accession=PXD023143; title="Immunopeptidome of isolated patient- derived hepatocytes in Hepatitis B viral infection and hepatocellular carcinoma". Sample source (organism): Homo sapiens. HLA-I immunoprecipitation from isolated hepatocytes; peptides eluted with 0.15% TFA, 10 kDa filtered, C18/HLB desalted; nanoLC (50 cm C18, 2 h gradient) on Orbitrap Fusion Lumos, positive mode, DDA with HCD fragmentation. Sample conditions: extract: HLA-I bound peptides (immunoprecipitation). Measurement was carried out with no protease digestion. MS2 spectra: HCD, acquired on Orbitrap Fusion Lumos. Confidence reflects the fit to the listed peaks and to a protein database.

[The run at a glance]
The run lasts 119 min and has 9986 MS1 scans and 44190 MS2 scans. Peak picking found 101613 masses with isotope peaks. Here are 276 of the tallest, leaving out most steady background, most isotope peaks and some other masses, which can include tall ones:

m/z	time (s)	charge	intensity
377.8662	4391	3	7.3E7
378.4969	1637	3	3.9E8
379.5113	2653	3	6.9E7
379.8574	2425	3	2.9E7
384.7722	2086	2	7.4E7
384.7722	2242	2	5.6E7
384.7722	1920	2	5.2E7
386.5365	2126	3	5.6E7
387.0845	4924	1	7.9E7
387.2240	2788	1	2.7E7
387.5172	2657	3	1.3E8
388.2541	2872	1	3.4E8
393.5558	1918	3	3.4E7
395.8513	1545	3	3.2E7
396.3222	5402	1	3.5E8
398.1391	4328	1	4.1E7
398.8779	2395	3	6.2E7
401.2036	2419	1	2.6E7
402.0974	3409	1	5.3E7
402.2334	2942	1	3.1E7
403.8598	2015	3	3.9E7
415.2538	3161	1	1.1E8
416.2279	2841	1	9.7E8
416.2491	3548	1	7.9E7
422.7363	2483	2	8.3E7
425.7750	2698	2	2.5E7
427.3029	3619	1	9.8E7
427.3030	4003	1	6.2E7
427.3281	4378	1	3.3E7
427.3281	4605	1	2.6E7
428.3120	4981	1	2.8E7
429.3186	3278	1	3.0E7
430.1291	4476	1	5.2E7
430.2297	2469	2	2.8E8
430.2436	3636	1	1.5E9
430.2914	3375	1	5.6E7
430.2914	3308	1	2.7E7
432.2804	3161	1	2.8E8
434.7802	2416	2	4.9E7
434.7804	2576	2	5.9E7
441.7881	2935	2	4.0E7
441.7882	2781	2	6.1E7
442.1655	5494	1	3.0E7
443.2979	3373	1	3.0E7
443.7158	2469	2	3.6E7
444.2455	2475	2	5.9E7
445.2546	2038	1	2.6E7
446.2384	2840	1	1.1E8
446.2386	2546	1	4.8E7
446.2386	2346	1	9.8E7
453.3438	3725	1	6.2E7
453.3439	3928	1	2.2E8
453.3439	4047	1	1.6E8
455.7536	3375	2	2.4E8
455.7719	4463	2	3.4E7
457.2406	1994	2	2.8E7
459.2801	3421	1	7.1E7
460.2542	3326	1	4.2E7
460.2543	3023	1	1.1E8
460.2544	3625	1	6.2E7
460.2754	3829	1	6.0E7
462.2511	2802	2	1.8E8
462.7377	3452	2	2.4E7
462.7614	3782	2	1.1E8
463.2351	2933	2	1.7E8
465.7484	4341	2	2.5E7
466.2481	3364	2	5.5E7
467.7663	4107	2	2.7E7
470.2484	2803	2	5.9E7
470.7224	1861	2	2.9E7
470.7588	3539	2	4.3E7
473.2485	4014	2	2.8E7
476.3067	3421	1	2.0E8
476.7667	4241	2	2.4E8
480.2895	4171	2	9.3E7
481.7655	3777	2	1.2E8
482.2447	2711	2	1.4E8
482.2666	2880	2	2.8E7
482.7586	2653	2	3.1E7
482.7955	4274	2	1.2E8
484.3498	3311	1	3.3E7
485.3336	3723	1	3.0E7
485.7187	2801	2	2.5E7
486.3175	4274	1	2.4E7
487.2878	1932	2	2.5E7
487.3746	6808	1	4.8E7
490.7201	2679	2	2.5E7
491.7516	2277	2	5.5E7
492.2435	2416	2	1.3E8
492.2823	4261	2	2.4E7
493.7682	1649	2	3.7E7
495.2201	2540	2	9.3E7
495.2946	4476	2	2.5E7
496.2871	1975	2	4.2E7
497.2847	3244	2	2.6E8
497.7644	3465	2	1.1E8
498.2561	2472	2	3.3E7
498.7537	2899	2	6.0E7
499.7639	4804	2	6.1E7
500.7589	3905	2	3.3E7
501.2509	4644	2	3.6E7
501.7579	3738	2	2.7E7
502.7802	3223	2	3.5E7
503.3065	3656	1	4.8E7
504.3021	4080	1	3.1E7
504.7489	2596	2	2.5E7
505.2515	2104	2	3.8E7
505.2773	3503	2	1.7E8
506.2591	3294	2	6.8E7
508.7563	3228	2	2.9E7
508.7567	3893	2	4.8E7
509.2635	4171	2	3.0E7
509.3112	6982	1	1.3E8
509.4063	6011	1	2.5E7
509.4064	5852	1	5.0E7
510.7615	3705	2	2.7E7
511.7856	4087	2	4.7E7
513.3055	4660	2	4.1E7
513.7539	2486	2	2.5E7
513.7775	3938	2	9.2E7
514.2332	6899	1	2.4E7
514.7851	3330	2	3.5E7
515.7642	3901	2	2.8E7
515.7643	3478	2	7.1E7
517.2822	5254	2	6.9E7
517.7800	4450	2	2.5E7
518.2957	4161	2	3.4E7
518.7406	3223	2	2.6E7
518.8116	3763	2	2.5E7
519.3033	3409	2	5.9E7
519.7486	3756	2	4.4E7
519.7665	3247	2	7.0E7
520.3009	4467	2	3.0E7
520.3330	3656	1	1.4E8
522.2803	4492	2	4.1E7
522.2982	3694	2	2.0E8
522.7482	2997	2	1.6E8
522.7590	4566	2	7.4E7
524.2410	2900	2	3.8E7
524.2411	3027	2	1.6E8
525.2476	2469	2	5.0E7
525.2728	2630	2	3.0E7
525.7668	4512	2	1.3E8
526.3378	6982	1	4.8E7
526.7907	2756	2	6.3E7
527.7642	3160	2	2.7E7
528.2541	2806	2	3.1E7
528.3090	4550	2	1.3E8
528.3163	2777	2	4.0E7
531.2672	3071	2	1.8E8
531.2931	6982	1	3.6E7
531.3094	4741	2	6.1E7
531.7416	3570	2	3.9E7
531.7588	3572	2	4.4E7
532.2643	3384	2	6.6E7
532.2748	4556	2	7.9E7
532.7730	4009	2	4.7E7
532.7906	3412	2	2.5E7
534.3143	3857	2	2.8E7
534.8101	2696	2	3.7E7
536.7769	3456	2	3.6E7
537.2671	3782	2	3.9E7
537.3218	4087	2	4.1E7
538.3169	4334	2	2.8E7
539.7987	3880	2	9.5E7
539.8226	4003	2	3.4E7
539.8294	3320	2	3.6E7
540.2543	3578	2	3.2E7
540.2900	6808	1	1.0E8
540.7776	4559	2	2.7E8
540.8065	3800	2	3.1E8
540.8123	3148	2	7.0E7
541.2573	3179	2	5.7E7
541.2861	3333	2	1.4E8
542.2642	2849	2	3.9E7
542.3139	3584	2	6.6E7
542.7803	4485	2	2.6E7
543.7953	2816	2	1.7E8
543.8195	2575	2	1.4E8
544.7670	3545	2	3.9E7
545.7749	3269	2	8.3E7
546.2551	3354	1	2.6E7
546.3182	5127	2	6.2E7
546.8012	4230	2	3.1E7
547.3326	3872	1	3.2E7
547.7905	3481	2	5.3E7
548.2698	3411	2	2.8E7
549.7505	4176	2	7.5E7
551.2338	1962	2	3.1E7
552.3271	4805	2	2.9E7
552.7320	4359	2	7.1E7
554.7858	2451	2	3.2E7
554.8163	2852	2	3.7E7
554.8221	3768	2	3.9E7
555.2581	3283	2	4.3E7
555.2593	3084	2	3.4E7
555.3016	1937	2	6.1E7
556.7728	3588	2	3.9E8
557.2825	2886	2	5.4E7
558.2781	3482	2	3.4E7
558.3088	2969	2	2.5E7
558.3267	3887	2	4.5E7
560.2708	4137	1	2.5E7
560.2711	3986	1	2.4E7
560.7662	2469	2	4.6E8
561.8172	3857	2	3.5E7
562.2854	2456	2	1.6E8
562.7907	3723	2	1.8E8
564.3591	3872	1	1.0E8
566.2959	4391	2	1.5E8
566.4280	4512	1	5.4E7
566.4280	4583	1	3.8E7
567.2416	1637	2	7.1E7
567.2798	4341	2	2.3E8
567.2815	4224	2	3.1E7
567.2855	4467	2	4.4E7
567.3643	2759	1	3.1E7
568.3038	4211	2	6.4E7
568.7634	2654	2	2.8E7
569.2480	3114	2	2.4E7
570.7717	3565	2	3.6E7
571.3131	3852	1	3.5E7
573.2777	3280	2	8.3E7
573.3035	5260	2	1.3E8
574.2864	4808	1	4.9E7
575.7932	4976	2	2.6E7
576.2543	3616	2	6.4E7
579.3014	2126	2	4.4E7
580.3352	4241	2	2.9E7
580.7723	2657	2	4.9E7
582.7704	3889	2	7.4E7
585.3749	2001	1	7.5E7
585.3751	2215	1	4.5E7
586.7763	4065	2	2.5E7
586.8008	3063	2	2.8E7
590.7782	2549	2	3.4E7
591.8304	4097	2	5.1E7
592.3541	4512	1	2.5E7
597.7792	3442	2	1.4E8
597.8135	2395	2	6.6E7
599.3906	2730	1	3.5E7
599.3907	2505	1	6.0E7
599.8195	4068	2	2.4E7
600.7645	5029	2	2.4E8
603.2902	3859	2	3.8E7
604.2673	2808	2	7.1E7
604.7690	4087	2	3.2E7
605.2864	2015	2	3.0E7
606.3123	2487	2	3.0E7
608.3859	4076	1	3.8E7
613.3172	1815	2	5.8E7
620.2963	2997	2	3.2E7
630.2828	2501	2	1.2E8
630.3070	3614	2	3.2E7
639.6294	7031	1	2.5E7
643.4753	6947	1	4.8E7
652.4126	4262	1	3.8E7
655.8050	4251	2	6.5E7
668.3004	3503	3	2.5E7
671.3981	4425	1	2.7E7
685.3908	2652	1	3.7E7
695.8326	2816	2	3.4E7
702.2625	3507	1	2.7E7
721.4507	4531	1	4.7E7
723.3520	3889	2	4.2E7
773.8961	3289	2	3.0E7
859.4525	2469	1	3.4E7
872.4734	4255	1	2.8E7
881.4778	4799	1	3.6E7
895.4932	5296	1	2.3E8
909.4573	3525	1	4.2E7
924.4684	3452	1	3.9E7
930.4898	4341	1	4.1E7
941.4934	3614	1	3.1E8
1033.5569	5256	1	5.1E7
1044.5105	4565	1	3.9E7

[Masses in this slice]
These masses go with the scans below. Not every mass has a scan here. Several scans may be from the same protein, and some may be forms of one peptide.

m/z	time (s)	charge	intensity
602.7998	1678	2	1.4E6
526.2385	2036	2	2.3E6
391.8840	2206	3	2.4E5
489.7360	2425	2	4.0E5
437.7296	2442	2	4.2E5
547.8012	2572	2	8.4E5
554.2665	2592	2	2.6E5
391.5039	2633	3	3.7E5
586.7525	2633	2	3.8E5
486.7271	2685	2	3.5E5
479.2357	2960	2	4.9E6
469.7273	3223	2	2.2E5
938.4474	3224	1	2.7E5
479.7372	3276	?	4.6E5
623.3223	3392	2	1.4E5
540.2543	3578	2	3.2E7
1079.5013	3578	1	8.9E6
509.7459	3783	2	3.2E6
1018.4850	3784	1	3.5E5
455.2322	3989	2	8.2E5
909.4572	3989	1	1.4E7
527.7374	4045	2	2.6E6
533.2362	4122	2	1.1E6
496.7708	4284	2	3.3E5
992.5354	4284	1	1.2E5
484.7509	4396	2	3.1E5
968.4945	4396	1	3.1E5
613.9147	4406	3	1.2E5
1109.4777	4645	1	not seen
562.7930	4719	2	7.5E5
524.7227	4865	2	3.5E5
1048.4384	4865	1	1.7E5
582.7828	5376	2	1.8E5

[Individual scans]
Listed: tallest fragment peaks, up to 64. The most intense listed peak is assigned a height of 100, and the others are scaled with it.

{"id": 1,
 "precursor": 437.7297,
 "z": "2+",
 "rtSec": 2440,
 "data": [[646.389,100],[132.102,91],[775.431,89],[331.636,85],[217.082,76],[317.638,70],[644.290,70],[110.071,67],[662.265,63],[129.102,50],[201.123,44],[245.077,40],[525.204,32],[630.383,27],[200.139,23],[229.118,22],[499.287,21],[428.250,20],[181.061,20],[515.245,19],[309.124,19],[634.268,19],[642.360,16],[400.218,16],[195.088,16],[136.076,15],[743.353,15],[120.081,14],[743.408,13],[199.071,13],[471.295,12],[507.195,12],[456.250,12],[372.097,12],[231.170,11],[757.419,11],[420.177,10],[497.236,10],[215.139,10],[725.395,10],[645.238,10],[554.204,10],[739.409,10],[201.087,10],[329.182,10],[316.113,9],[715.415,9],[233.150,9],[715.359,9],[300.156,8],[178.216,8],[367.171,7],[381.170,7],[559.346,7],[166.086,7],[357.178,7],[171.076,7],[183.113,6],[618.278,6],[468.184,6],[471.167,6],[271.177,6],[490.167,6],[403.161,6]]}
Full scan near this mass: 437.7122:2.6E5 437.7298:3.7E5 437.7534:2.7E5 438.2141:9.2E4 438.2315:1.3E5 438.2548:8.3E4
Call: DEAKAEVL
Confidence in the match: 80%
Other candidates: nothing close
From: Cytochrome c oxidase assembly factor 7 (COA7, Q96BR5), if the peptide is right
Fragment annotation: y1 132.102 | a2 217.082 | b6 644.290 | b2 245.077 | y6 630.383 | KAEV internal 428.250 | b5 515.245 | EAKA internal 400.218 | b7 743.353 | y2 231.170 | b5-H2O 497.236 | EAK internal 329.182 | b3 316.113 | a7 715.359 | AEV internal 300.156 | y5 559.346 | AKA internal 271.177

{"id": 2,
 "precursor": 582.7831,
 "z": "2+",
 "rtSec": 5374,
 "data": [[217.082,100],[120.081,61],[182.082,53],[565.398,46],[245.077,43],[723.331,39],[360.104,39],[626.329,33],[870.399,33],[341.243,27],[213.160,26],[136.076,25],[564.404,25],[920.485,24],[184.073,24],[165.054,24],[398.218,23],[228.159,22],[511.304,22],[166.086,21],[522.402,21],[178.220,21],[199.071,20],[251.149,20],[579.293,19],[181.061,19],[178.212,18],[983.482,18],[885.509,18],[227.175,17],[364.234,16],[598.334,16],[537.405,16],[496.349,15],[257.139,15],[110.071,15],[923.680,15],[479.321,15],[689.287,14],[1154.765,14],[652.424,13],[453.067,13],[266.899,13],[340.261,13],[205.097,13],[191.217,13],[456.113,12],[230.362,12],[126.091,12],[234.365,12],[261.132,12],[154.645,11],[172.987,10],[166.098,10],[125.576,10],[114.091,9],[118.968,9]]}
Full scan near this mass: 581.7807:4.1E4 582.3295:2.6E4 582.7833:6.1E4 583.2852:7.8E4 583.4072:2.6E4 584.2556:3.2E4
Call: DEDLIHFLY
Confidence in the match: 99%
Other candidates: nothing close
From: E3 ubiquitin-protein ligase HECTD3 (HECTD3, Q5T447)
Fragment annotation: a2 217.082 | imm F 120.081 | y1 182.082 | b2 245.077 | b6 723.331 | b3 360.104 | b7 870.399 | imm Y 136.076 | y7 920.485 | IHF internal 398.218 | LIHF internal 511.304 | y4 579.293 | b8 983.482 | LIH internal 364.234 | imm H 110.071

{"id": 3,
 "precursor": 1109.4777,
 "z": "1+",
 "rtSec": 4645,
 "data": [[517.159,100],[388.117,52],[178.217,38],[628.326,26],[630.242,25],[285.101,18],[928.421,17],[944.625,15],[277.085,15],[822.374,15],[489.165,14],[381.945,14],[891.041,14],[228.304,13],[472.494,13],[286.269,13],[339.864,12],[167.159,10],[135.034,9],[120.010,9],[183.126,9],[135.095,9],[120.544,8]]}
Call: (-17.03)-QEM(+15.99)ELLNAY
Confidence in the match: 60%
Other candidates: nothing close
From: Serine/threonine-protein kinase TAO3 (TAOK3, Q9H2K8), if the peptide is right
Fragment annotation: b4 517.159 | b3 388.117 | b5 630.242 | b8 928.421 | EM(+15.99) internal 277.085 | a4 489.165

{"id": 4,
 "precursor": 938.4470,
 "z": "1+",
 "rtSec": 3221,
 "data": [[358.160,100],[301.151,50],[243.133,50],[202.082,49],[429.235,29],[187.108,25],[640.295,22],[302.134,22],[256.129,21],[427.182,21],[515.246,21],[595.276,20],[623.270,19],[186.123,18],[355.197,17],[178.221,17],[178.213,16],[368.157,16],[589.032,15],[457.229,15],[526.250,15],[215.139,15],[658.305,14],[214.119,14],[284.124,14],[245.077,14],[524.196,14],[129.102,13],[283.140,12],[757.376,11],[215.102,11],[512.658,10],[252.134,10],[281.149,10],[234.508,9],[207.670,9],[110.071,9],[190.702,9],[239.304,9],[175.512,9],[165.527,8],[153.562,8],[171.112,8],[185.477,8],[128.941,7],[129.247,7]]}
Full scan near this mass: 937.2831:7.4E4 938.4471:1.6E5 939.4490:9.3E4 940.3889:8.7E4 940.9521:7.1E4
Call: LEDVSNVY
Confidence in the match: 99%
Other candidates: nothing close
From: Integrator complex subunit 10 (INTS10, Q9NVR2)
Fragment annotation: b3 358.160 | VSN internal 301.151 | b2 243.133 | a4 429.235 | b6-H2O 640.295 | DVS internal 302.134 | b4 457.229 | b5-H2O 526.250 | a2 215.139 | b6 658.305 | DVS-H2O internal 284.124 | VSN-H2O internal 283.140 | b7 757.376 | y2 281.149

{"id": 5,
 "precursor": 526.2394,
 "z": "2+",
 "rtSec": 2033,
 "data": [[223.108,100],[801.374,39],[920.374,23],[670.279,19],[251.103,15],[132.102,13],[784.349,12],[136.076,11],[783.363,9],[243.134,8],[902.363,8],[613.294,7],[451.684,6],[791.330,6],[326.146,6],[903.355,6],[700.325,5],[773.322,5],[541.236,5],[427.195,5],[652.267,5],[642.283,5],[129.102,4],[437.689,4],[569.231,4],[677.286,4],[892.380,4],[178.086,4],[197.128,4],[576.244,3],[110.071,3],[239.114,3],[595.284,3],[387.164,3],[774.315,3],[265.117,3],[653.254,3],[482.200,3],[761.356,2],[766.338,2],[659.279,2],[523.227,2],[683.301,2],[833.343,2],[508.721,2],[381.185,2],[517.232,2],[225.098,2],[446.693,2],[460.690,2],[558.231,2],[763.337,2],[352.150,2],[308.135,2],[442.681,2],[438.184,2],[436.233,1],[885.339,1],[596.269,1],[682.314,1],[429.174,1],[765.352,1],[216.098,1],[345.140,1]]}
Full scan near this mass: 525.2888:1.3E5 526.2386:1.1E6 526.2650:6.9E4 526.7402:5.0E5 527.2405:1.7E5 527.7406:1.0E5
Call: SYTSHTNEI
Confidence in the match: 99%
Other candidates: nothing close
From: Complement component C7 (C7, P10643)
Fragment annotation: a2 223.108 | y7 801.374 | b8 920.374 | b2 251.103 | y1 132.102 | y7-NH3 784.349 | imm Y 136.076 | y7-H2O 783.363 | y2-H2O 243.134 | b8-H2O 902.363 | y5 613.294 | b8-H2O^2 451.684 | b7 791.330 | TSH internal 326.146 | b8-NH3 903.355 | y6 700.325 | b7-H2O 773.322 | TSHT internal 427.195 | b6 677.286 | a8 892.380 | b5 576.244 | imm H 110.071 | HT internal 239.114 | y5-H2O 595.284 | b7-H2O^2 387.164 | YT internal 265.117 | HTNE internal 482.200 | b6-H2O 659.279 | y6-NH3 683.301 | p-H2O^2 517.232 | SH internal 225.098 | b8^2 460.690 | b5-H2O 558.231 | a7 763.337 | b3 352.150 | TSH-H2O internal 308.135 | y5-NH3 596.269 | y6-H2O 682.314 | TN internal 216.098 | TNE internal 345.140

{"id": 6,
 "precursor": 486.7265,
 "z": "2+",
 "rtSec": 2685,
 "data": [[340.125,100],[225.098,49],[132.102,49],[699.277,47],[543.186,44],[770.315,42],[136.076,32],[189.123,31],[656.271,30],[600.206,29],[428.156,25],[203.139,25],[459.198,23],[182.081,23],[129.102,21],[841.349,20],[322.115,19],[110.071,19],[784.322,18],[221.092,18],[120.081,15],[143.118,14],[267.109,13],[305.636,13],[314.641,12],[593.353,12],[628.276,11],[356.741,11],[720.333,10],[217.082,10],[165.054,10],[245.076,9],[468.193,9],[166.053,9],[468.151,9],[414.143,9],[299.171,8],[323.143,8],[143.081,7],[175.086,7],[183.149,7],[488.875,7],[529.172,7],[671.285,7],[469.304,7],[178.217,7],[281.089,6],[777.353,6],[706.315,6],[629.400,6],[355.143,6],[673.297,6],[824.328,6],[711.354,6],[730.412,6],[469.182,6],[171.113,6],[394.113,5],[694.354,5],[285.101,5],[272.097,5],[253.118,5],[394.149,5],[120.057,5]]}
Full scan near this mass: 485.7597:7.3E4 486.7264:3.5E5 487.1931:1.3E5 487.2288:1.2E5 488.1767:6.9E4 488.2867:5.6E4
Call: M(+15.99)HEDAVAAL
Confidence in the match: 98%
Other candidates: nothing close
From: Disks large homolog 4 (DLG4, P78352)
Fragment annotation: y1 132.102 | b6 699.277 | b7 770.315 | b5 600.206 | y2 203.139 | b8 841.349 | imm H 110.071 | b3 414.143 | b4 529.172 | a6 671.285 | b8-CH4SO 777.353 | b7-CH4SO 706.315 | b2 285.101

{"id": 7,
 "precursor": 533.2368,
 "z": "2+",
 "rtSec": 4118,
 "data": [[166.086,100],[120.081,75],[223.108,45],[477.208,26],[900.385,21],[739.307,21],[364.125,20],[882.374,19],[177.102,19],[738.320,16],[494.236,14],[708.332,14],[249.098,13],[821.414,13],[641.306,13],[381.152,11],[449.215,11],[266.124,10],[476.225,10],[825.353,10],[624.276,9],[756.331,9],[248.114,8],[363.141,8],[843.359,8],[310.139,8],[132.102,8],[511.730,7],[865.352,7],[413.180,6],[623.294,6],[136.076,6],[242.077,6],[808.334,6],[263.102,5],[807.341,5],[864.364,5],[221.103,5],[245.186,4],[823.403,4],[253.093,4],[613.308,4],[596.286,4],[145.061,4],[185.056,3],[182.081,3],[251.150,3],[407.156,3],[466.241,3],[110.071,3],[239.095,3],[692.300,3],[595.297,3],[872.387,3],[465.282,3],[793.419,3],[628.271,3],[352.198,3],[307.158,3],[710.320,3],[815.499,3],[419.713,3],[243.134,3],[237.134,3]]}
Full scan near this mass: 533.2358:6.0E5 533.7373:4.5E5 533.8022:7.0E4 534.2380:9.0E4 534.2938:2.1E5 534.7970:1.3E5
Call: QHDLFDSGF
Confidence in the match: 99%
Other candidates: nothing close
From: THO complex subunit 4 (ALYREF, Q86V81)
Fragment annotation: y1 166.086 | imm F 120.081 | y2 223.108 | b4-NH3 477.208 | b8 900.385 | b6-NH3 739.307 | b3-NH3 364.125 | b8-H2O 882.374 | b6-H2O 738.320 | b4 494.236 | b2-NH3 249.098 | b5 641.306 | b3 381.152 | b2 266.124 | b4-H2O 476.225 | b7-H2O 825.353 | b5-NH3 624.276 | b6 756.331 | b2-H2O 248.114 | b3-H2O 363.141 | b7 843.359 | y3 310.139 | b7-H2O^2 413.180 | b5-H2O 623.294 | FD internal 263.102 | HD internal 253.093 | a5 613.308 | SG internal 145.061 | y4-H2O 407.156 | a4 466.241 | imm H 110.071 | a8 872.387

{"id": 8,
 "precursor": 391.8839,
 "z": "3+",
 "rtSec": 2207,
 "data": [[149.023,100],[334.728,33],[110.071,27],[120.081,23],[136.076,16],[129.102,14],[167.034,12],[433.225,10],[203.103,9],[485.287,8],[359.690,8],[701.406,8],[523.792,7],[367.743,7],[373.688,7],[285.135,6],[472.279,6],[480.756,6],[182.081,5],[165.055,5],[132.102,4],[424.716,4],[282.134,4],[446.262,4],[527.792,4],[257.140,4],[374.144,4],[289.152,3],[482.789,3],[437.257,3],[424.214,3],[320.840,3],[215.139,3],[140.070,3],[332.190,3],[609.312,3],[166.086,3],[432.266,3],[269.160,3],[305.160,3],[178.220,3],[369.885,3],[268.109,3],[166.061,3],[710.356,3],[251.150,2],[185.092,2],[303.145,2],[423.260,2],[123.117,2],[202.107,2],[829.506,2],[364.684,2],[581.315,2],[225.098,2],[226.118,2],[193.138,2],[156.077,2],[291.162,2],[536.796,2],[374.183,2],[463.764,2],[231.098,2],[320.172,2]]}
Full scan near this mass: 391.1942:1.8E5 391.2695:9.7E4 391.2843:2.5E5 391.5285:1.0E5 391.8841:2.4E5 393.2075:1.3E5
Call: TENKLRLHY
Confidence in the match: 99%
Other candidates: nothing close
From: Nuclear pore complex protein Nup93 (NUP93, Q8N1F7)
Fragment annotation: imm H 110.071 | imm Y 136.076 | a2 203.103 | y5 701.406 | y7^2 472.279 | y1 182.081 | y8-H2O^2 527.792 | y6 829.506 | y8^2 536.796 | y7-NH3^2 463.764 | b2 231.098

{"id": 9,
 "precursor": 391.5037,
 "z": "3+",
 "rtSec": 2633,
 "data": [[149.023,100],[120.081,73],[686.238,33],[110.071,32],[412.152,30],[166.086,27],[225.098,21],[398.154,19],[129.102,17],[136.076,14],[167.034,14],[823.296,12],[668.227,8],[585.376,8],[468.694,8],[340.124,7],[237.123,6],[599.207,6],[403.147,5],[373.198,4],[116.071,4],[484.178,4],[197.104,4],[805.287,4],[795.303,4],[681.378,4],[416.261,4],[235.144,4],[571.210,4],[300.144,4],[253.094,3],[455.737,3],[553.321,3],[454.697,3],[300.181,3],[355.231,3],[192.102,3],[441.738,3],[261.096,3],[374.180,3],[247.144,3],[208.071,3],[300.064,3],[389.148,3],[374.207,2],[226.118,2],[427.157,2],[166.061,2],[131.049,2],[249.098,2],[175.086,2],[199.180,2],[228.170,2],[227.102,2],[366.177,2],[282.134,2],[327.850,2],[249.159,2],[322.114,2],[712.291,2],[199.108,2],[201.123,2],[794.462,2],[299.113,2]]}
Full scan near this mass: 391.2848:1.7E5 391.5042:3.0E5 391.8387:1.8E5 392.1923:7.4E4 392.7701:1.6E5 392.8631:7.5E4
Call: SHDSGSDHLAF
Confidence in the match: 99%
Other candidates: nothing close
From: ATP-dependent RNA helicase DHX30 (DHX30, Q7L2E3)
Fragment annotation: imm F 120.081 | b7 686.238 | imm H 110.071 | b8^2 412.152 | y1 166.086 | b2 225.098 | b8 823.296 | b7-H2O 668.227 | b9^2 468.694 | b3 340.124 | y2 237.123 | b8-H2O^2 403.147 | b5 484.178 | a2 197.104 | b8-H2O 805.287 | a8 795.303 | b6 571.210 | HD internal 253.094 | b4 427.157 | DHL internal 366.177 | b3-H2O 322.114

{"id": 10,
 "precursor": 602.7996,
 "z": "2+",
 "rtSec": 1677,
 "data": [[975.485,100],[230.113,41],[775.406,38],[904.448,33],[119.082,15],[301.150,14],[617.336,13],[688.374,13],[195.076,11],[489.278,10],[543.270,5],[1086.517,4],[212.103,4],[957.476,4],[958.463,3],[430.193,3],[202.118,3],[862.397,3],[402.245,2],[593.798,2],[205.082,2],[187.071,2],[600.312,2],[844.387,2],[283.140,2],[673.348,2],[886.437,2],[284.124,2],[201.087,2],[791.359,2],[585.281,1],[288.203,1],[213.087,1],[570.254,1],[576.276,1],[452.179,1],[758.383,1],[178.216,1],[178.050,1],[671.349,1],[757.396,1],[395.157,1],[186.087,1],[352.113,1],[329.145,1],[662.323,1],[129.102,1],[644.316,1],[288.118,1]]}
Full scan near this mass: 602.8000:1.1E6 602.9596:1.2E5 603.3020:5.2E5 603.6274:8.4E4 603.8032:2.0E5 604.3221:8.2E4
Call: TQAESAQSNRL
Confidence in the match: 99%
Other candidates: nothing close
From: Glutamate-rich WD repeat-containing protein 1 (GRWD1, Q9BQ67)
Fragment annotation: y9 975.485 | b2 230.113 | y7 775.406 | y8 904.448 | b3 301.150 | y5 617.336 | y6 688.374 | y4 489.278 | y10-H2O^2 543.270 | y10-NH3 1086.517 | b2-H2O 212.103 | y9-H2O 957.476 | y9-NH3 958.463 | b4 430.193 | a2 202.118 | y3 402.245 | p-H2O^2 593.798 | y5-NH3 600.312 | b3-H2O 283.140 | y8-H2O 886.437 | b3-NH3 284.124 | AE internal 201.087 | y2 288.203 | b2-NH3 213.087 | b6-H2O 570.254 | y7-NH3 758.383 | y6-NH3 671.349 | y7-H2O 757.396 | QAE internal 329.145 | AES internal 288.118

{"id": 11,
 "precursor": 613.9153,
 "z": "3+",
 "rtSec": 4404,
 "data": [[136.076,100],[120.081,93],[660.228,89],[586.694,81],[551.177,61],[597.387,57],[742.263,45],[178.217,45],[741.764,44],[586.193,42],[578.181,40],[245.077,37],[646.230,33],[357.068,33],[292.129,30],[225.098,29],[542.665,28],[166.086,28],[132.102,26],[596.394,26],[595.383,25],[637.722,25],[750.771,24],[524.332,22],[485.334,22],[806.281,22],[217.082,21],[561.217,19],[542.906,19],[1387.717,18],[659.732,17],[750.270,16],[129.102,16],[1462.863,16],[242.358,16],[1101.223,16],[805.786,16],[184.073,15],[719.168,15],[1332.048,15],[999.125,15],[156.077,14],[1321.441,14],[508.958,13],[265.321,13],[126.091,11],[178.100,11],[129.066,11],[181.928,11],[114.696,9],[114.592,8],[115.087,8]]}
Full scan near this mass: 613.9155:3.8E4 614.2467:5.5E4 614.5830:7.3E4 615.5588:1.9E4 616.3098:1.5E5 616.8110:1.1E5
Call: unidentified

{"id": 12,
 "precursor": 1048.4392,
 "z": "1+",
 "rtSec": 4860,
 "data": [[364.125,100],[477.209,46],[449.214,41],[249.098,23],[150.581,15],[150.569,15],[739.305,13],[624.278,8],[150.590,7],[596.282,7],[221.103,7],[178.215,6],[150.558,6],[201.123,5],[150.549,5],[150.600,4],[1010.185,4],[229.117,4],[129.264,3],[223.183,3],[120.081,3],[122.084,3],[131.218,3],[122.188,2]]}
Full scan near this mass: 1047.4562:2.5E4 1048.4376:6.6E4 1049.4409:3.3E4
Compared with scan 7, the neutral mass is about 17.03 Da lighter. Shifted by that mass: scan 7's b2 to 249.098, b3 to 364.125, b4 to 477.209, b5 to 624.278, b6 to 739.305.
Call: (-17.03)-QHDLFDSGF
Confidence in the match: 99%
Other candidates: nothing close
From: THO complex subunit 4 (ALYREF, Q86V81)
Fragment annotation: b3 364.125 | b4 477.209 | a4 449.214 | b2 249.098 | b6 739.305 | b5 624.278 | a5 596.282 | a2 221.103 | DL-CO internal 201.123 | DL internal 229.117 | imm F 120.081

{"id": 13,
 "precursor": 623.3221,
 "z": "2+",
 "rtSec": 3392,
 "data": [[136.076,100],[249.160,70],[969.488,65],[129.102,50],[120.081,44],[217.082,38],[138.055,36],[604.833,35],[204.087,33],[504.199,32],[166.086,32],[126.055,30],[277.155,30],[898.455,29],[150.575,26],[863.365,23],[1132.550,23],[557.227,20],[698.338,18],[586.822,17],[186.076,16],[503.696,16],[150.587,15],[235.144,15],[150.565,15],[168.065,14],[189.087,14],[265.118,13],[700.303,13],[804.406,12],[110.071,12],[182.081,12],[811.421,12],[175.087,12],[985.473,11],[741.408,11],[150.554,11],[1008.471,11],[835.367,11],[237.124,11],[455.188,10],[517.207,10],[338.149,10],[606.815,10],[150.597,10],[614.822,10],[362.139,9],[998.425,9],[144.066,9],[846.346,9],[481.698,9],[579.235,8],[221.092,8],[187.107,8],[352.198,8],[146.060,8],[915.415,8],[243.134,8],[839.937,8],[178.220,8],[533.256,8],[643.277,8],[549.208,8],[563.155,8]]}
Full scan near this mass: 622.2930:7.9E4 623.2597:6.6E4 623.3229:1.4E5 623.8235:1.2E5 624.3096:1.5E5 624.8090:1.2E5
Call: IYASIKTDSTF
Confidence in the match: 99%
Other candidates: nothing close
From: Complement C1q tumor necrosis factor-related protein 5 (C1QTNF5, Q9BXJ0)
Fragment annotation: imm Y 136.076 | a2 249.160 | y9 969.488 | imm F 120.081 | y1 166.086 | b2 277.155 | y8 898.455 | y10 1132.550 | y6 698.338 | y7 811.421

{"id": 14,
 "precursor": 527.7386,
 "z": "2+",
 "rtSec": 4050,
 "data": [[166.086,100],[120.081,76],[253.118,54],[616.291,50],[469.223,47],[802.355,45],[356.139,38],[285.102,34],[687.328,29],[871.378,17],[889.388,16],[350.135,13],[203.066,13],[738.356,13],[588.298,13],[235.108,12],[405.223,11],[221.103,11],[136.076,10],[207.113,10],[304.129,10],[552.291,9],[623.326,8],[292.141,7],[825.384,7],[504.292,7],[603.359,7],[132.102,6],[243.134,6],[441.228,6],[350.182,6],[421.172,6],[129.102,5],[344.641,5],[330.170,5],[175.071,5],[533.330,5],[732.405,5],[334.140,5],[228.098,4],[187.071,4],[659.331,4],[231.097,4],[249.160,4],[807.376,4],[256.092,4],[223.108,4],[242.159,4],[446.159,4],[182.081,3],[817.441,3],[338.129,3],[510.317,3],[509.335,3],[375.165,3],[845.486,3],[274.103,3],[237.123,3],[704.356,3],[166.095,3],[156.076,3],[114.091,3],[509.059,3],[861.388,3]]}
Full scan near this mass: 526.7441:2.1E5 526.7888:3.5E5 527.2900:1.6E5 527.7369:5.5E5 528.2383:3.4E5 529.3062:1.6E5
Call: M(+15.99)HALFADSF
Confidence in the match: 99%
Other candidates: nothing close
From: Sestrin-1 (SESN1, Q9Y6P5)
Fragment annotation: y1 166.086 | imm F 120.081 | y2 253.118 | b5 616.291 | b4 469.223 | b7 802.355 | b3 356.139 | b2 285.102 | b6 687.328 | b8-H2O 871.378 | b8 889.388 | y3-H2O 350.135 | DS internal 203.066 | b7-CH4SO 738.356 | a5 588.298 | y2-H2O 235.108 | b4-CH4SO 405.223 | b2-CH4SO 221.103 | b5-CH4SO 552.291 | b6-CH4SO 623.326 | b3-CH4SO 292.141 | b8-CH4SO 825.384 | a4 441.228 | y4-H2O 421.172 | DS-CO internal 175.071 | FAD internal 334.140 | AD internal 187.071 | a6 659.331 | ADS-H2O internal 256.092 | b3-H2O 338.129 | ADS internal 274.103 | a8 861.388

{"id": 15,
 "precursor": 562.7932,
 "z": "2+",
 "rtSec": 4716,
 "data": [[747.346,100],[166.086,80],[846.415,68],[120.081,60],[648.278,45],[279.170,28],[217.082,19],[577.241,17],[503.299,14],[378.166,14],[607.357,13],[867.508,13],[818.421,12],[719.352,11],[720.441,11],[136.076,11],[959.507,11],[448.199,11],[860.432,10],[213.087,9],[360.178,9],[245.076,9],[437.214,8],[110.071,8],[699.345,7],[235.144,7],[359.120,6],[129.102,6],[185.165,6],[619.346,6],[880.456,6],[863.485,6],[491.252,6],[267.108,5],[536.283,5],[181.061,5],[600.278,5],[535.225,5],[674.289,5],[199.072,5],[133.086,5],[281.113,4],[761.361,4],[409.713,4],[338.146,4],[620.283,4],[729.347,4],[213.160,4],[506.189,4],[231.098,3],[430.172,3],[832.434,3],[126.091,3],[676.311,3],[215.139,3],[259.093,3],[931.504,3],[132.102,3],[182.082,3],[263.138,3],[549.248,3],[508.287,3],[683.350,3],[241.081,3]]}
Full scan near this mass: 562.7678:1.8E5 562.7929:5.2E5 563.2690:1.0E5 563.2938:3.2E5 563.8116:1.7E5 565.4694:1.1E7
Call: FYHEAVVLF
Confidence in the match: 99%
Other candidates: nothing close
From: Tetratricopeptide repeat protein 31 (TTC31, Q49AM3)
Fragment annotation: b6 747.346 | y1 166.086 | b7 846.415 | imm F 120.081 | b5 648.278 | y2 279.170 | b4 577.241 | a7 818.421 | a6 719.352 | imm Y 136.076 | b8 959.507 | b3 448.199 | HEAV internal 437.214 | imm H 110.071 | VL-CO internal 185.165 | HE internal 267.108 | HEA internal 338.146 | a5 620.283 | VL internal 213.160 | YHE internal 430.172 | a8 931.504 | a4 549.248

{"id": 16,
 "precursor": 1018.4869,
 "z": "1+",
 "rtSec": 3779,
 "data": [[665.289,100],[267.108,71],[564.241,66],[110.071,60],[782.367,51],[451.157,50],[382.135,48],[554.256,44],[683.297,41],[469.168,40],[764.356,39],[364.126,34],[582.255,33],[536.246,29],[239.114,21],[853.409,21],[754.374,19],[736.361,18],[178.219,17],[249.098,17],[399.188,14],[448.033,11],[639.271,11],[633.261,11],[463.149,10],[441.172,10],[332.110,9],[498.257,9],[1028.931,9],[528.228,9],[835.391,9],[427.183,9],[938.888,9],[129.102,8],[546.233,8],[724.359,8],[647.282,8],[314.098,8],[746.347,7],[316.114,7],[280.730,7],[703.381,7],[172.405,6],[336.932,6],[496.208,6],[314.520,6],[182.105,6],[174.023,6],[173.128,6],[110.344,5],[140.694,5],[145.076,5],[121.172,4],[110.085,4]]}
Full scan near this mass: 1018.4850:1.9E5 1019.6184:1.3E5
Call: HEDSITVAF
Confidence in the match: 99%
Other candidates: nothing close
From: Fragile X messenger ribonucleoprotein 1 (FMR1, Q06787)
Fragment annotation: b6-H2O 665.289 | b2 267.108 | b5-H2O 564.241 | imm H 110.071 | b7 782.367 | b4-H2O 451.157 | b3 382.135 | a5 554.256 | b6 683.297 | b4 469.168 | b7-H2O 764.356 | b5 582.255 | a2 239.114 | b8 853.409 | a7 754.374 | a4 441.172 | EDS internal 332.110 | b8-H2O 835.391 | EDS-H2O internal 314.098

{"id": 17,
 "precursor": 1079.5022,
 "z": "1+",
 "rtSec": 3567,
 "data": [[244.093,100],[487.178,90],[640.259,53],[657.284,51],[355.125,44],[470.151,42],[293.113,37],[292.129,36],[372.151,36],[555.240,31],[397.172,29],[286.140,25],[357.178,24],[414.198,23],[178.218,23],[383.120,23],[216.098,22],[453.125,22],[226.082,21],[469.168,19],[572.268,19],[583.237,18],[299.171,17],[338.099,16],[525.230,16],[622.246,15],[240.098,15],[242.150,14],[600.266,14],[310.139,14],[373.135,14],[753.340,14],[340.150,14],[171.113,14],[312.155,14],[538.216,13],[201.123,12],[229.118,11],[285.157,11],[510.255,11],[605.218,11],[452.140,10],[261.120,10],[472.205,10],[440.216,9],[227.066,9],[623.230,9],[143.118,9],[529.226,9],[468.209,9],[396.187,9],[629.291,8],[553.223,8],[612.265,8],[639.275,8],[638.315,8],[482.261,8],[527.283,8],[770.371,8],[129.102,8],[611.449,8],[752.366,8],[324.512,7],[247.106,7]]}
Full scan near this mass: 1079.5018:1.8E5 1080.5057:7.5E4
Call: NEQDLGIQY
Confidence in the match: 99%
Other candidates: nothing close
From: Catenin alpha-1 (CTNNA1, P35221)
Fragment annotation: b2 244.093 | b4 487.178 | b6-NH3 640.259 | b6 657.284 | EQD-H2O internal 355.125 | b4-NH3 470.151 | y2-H2O 292.129 | b3 372.151 | DLG internal 286.140 | QDL internal 357.178 | QDLG internal 414.198 | a2 216.098 | b4-H2O 469.168 | a5 572.268 | b5-NH3 583.237 | GIQ internal 299.171 | b5 600.266 | y2 310.139 | EQD internal 373.135 | b7-NH3 753.340 | a6 629.291 | b6-H2O 639.275 | b7 770.371

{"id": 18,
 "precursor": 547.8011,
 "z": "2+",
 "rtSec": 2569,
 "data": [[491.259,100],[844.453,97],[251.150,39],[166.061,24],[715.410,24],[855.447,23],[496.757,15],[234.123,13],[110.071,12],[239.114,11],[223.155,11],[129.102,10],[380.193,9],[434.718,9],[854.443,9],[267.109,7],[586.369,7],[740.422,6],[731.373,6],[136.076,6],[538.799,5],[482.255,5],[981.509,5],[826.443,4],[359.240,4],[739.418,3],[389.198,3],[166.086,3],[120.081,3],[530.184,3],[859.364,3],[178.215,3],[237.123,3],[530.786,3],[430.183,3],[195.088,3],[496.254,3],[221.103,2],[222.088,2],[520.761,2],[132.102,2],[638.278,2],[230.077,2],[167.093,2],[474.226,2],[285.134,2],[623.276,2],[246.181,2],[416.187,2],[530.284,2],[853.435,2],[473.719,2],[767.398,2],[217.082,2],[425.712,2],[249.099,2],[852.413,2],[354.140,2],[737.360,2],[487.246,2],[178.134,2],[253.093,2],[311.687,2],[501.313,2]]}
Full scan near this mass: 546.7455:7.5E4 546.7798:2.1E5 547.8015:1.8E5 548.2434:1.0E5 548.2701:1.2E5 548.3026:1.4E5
Call: IHEENIARL
Confidence in the match: 99%
Other candidates: nothing close
From: RNA polymerase II-associated protein 1 (RPAP1, Q9BWH6)
Fragment annotation: y8^2 491.259 | y7 844.453 | b2 251.150 | y6 715.410 | imm H 110.071 | HE-CO internal 239.114 | a2 223.155 | b3 380.193 | HE internal 267.109 | y5 586.369 | p-H2O^2 538.799 | b8^2 482.255 | y8 981.509 | y7-H2O 826.443 | y3 359.240 | y1 132.102 | b5 623.276 | HE-H2O internal 249.099

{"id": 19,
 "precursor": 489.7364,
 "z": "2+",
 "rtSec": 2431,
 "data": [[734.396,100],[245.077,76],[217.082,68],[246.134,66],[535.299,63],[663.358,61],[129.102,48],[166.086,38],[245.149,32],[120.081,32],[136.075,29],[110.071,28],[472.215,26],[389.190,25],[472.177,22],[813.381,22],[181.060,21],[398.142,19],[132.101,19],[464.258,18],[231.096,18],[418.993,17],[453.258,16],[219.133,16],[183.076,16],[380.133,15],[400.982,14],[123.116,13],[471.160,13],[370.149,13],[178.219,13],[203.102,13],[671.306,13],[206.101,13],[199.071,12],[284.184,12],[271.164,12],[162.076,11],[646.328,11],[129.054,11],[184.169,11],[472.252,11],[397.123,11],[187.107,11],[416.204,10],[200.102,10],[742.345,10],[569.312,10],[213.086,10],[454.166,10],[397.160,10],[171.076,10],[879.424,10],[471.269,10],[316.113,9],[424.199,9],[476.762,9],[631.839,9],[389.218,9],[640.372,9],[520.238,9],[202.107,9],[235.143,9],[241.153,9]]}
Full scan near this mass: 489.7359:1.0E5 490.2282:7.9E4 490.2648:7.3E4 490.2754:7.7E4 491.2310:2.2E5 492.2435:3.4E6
Call: DEAQARAAF
Confidence in the match: 99%
Other candidates: nothing close
From: NACHT, LRR and PYD domains-containing protein 3 (NLRP3, Q96P20)
Fragment annotation: y7 734.396 | b2 245.077 | a2 217.082 | y5 535.299 | y6 663.358 | y1 166.086 | imm F 120.081 | b8 813.381 | y4 464.258 | b6 671.306 | y6-NH3 646.328 | b7 742.345 | b3 316.113

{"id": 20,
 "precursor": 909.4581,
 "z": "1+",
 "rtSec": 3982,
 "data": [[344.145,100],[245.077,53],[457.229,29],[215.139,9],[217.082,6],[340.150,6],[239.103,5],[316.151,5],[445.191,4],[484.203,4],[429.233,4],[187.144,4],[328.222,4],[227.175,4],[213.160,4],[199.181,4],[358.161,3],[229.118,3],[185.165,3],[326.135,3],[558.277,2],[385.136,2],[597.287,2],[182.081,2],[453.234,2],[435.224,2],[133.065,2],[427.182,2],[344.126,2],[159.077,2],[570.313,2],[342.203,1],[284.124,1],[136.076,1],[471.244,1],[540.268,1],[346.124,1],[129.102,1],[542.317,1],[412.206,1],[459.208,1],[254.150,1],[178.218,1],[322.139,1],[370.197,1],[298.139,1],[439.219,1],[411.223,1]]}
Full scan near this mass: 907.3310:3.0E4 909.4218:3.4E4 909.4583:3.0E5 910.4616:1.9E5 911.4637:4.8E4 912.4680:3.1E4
Call: DEVIITGY
Confidence in the match: 99%
Other candidates: nothing close
From: Fumarylacetoacetase (FAH, P16930)
Fragment annotation: b3 344.145 | b2 245.077 | b4 457.229 | IT internal 215.139 | a2 217.082 | y3 340.150 | y2 239.103 | a3 316.151 | a4 429.233 | IT-CO internal 187.144 | IIT internal 328.222 | II internal 227.175 | VI internal 213.160 | II-CO internal 199.181 | EV internal 229.118 | VI-CO internal 185.165 | y1 182.081 | y4 453.234 | y4-H2O 435.224 | TG internal 159.077 | b5 570.313 | EVI internal 342.203 | imm Y 136.076 | a5 542.317 | y3-H2O 322.139 | b4-H2O 439.219

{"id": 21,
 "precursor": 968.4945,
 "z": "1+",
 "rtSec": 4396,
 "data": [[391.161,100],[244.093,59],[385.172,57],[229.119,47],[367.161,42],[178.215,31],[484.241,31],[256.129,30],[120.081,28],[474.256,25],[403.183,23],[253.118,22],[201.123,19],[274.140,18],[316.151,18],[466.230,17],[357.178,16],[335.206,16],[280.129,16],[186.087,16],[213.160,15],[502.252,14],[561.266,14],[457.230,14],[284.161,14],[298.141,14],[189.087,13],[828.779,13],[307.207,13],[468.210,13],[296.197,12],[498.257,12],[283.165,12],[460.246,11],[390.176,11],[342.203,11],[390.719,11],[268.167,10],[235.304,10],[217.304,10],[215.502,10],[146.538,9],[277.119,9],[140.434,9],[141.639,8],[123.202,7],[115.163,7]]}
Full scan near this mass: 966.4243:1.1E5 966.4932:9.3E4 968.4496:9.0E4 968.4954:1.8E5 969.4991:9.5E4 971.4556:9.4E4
Call: VESSVLTSF
Confidence in the match: 90%
Other candidates: nothing close
From: Anaphase-promoting complex subunit 4 (ANAPC4, Q9UJX5)
Fragment annotation: b4-H2O 385.172 | b2 229.119 | b5-H2O 484.241 | SSV-H2O internal 256.129 | imm F 120.081 | a5 474.256 | b4 403.183 | y2 253.118 | a2 201.123 | SSV internal 274.140 | b3 316.151 | b5 502.252

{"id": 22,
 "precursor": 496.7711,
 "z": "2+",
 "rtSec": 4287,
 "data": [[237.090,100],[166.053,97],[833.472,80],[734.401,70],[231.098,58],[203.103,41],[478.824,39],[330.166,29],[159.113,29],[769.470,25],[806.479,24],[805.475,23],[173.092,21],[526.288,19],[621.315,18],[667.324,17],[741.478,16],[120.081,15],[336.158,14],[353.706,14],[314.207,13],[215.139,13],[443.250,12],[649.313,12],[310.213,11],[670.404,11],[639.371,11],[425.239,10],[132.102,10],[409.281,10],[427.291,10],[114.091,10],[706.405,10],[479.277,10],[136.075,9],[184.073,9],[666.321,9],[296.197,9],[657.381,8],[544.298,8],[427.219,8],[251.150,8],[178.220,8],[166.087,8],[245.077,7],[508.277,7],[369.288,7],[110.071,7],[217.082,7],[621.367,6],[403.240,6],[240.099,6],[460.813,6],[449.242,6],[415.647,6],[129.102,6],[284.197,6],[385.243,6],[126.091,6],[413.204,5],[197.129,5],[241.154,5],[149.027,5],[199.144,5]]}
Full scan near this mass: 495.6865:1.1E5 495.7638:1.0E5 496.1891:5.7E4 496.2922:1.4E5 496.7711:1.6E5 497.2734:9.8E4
Call: TEVLTLVAM(+15.99)
Confidence in the match: 99%
Other candidates: nothing close
From: GDH/6PGL endoplasmic bifunctional protein (H6PD, O95479)
Fragment annotation: y2 237.090 | y1 166.053 | b2 231.098 | a2 203.103 | b3 330.166 | y2-CH4SO 173.092 | b5-H2O 526.288 | y3 336.158 | VLT internal 314.207 | b4 443.250 | b6-H2O 639.371 | b4-H2O 425.239 | VLTL internal 427.291 | VLT-H2O internal 296.197 | b6 657.381 | b5 544.298 | y4 449.242 | LVA internal 284.197 | y4-CH4SO 385.243

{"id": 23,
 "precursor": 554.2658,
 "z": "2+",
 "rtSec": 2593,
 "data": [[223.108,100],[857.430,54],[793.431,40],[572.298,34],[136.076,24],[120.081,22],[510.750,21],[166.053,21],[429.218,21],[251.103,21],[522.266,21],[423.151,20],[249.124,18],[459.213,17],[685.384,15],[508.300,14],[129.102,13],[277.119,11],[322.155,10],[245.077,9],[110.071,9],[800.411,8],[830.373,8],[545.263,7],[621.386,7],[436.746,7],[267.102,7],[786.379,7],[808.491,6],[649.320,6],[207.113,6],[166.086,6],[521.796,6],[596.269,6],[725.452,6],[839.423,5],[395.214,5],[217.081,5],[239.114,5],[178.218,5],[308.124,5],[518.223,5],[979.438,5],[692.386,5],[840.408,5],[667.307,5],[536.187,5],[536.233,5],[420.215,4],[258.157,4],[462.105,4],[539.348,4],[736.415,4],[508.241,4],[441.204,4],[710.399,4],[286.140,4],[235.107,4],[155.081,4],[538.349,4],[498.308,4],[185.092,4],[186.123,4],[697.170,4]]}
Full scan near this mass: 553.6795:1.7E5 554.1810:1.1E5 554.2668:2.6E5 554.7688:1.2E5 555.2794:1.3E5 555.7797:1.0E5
Call: SYGDILHRM(+15.99)
Confidence in the match: 99%
Other candidates: nothing close
From: Integrator complex subunit 10 (INTS10, Q9NVR2)
Fragment annotation: a2 223.108 | y7 857.430 | y7-CH4SO 793.431 | y4 572.298 | imm Y 136.076 | y8^2 510.750 | y1 166.053 | y7^2 429.218 | b2 251.103 | p-CH4SO^2 522.266 | b4 423.151 | y3 459.213 | y5 685.384 | y4-CH4SO 508.300 | y2 322.155 | imm H 110.071 | y6 800.411 | p-H2O^2 545.263 | y5-CH4SO 621.386 | b7 786.379 | b6 649.320 | y7-H2O 839.423 | y3-CH4SO 395.214 | b3 308.124 | b5-H2O 518.223 | y7-NH3 840.408 | b5 536.233 | y7-H2O^2 420.215 | y2-CH4SO 258.157 | y6-CH4SO 736.415 | a5 508.241 | y3-H2O 441.204 | GDI internal 286.140

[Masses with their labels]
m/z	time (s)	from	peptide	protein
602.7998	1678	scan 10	TQAESAQSNRL	GRWD1
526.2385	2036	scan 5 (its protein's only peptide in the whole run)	SYTSHTNEI	C7 (rests on one peptide)
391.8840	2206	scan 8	TENKLRLHY	NUP93
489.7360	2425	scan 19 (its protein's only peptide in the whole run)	DEAQARAAF	NLRP3 (rests on one peptide)
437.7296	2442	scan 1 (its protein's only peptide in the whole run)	DEAKAEVL (uncertain)	COA7, if the peptide is right (rests on one peptide)
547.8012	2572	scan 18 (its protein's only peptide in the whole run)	IHEENIARL	RPAP1 (rests on one peptide)
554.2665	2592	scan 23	SYGDILHRM(+15.99)	INTS10
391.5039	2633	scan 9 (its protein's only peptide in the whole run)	SHDSGSDHLAF	DHX30 (rests on one peptide)
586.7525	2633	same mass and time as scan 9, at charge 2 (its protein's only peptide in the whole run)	SHDSGSDHLAF	DHX30 (rests on one peptide)
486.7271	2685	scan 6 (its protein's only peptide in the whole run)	M(+15.99)HEDAVAAL	DLG4 (rests on one peptide)
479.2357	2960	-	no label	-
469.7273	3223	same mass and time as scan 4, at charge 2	LEDVSNVY	INTS10
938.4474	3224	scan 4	LEDVSNVY	INTS10
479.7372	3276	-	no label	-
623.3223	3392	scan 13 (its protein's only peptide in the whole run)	IYASIKTDSTF	C1QTNF5 (rests on one peptide)
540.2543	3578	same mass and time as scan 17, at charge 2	NEQDLGIQY	CTNNA1
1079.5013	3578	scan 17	NEQDLGIQY	CTNNA1
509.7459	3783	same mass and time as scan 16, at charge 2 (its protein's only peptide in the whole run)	HEDSITVAF	FMR1 (rests on one peptide)
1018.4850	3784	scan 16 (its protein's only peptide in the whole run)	HEDSITVAF	FMR1 (rests on one peptide)
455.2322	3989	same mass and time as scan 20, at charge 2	DEVIITGY	FAH
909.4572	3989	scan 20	DEVIITGY	FAH
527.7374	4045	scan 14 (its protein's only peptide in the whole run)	M(+15.99)HALFADSF	SESN1 (rests on one peptide)
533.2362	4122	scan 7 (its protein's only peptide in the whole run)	QHDLFDSGF	ALYREF (rests on one peptide)
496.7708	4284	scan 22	TEVLTLVAM(+15.99)	H6PD
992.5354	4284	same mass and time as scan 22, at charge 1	TEVLTLVAM(+15.99)	H6PD
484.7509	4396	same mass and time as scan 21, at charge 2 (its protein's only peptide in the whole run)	VESSVLTSF	ANAPC4 (rests on one peptide)
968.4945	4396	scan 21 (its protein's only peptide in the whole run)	VESSVLTSF	ANAPC4 (rests on one peptide)
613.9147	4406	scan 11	no label	-
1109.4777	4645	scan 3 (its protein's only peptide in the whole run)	(-17.03)-QEM(+15.99)ELLNAY (uncertain)	TAOK3, if the peptide is right (rests on one peptide)
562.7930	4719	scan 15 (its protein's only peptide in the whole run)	FYHEAVVLF	TTC31 (rests on one peptide)
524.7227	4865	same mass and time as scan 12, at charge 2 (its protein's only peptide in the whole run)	(-17.03)-QHDLFDSGF	ALYREF (rests on one peptide)
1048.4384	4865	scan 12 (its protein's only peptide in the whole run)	(-17.03)-QHDLFDSGF	ALYREF (rests on one peptide)
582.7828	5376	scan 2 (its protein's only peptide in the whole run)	DEDLIHFLY	HECTD3 (rests on one peptide)

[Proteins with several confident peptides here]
- Scans 4 and 23: 2 peptides of Integrator complex subunit 10 (INTS10, Q9NVR2). These scans cover residues 280-288 and 348-355 of its 710 residues.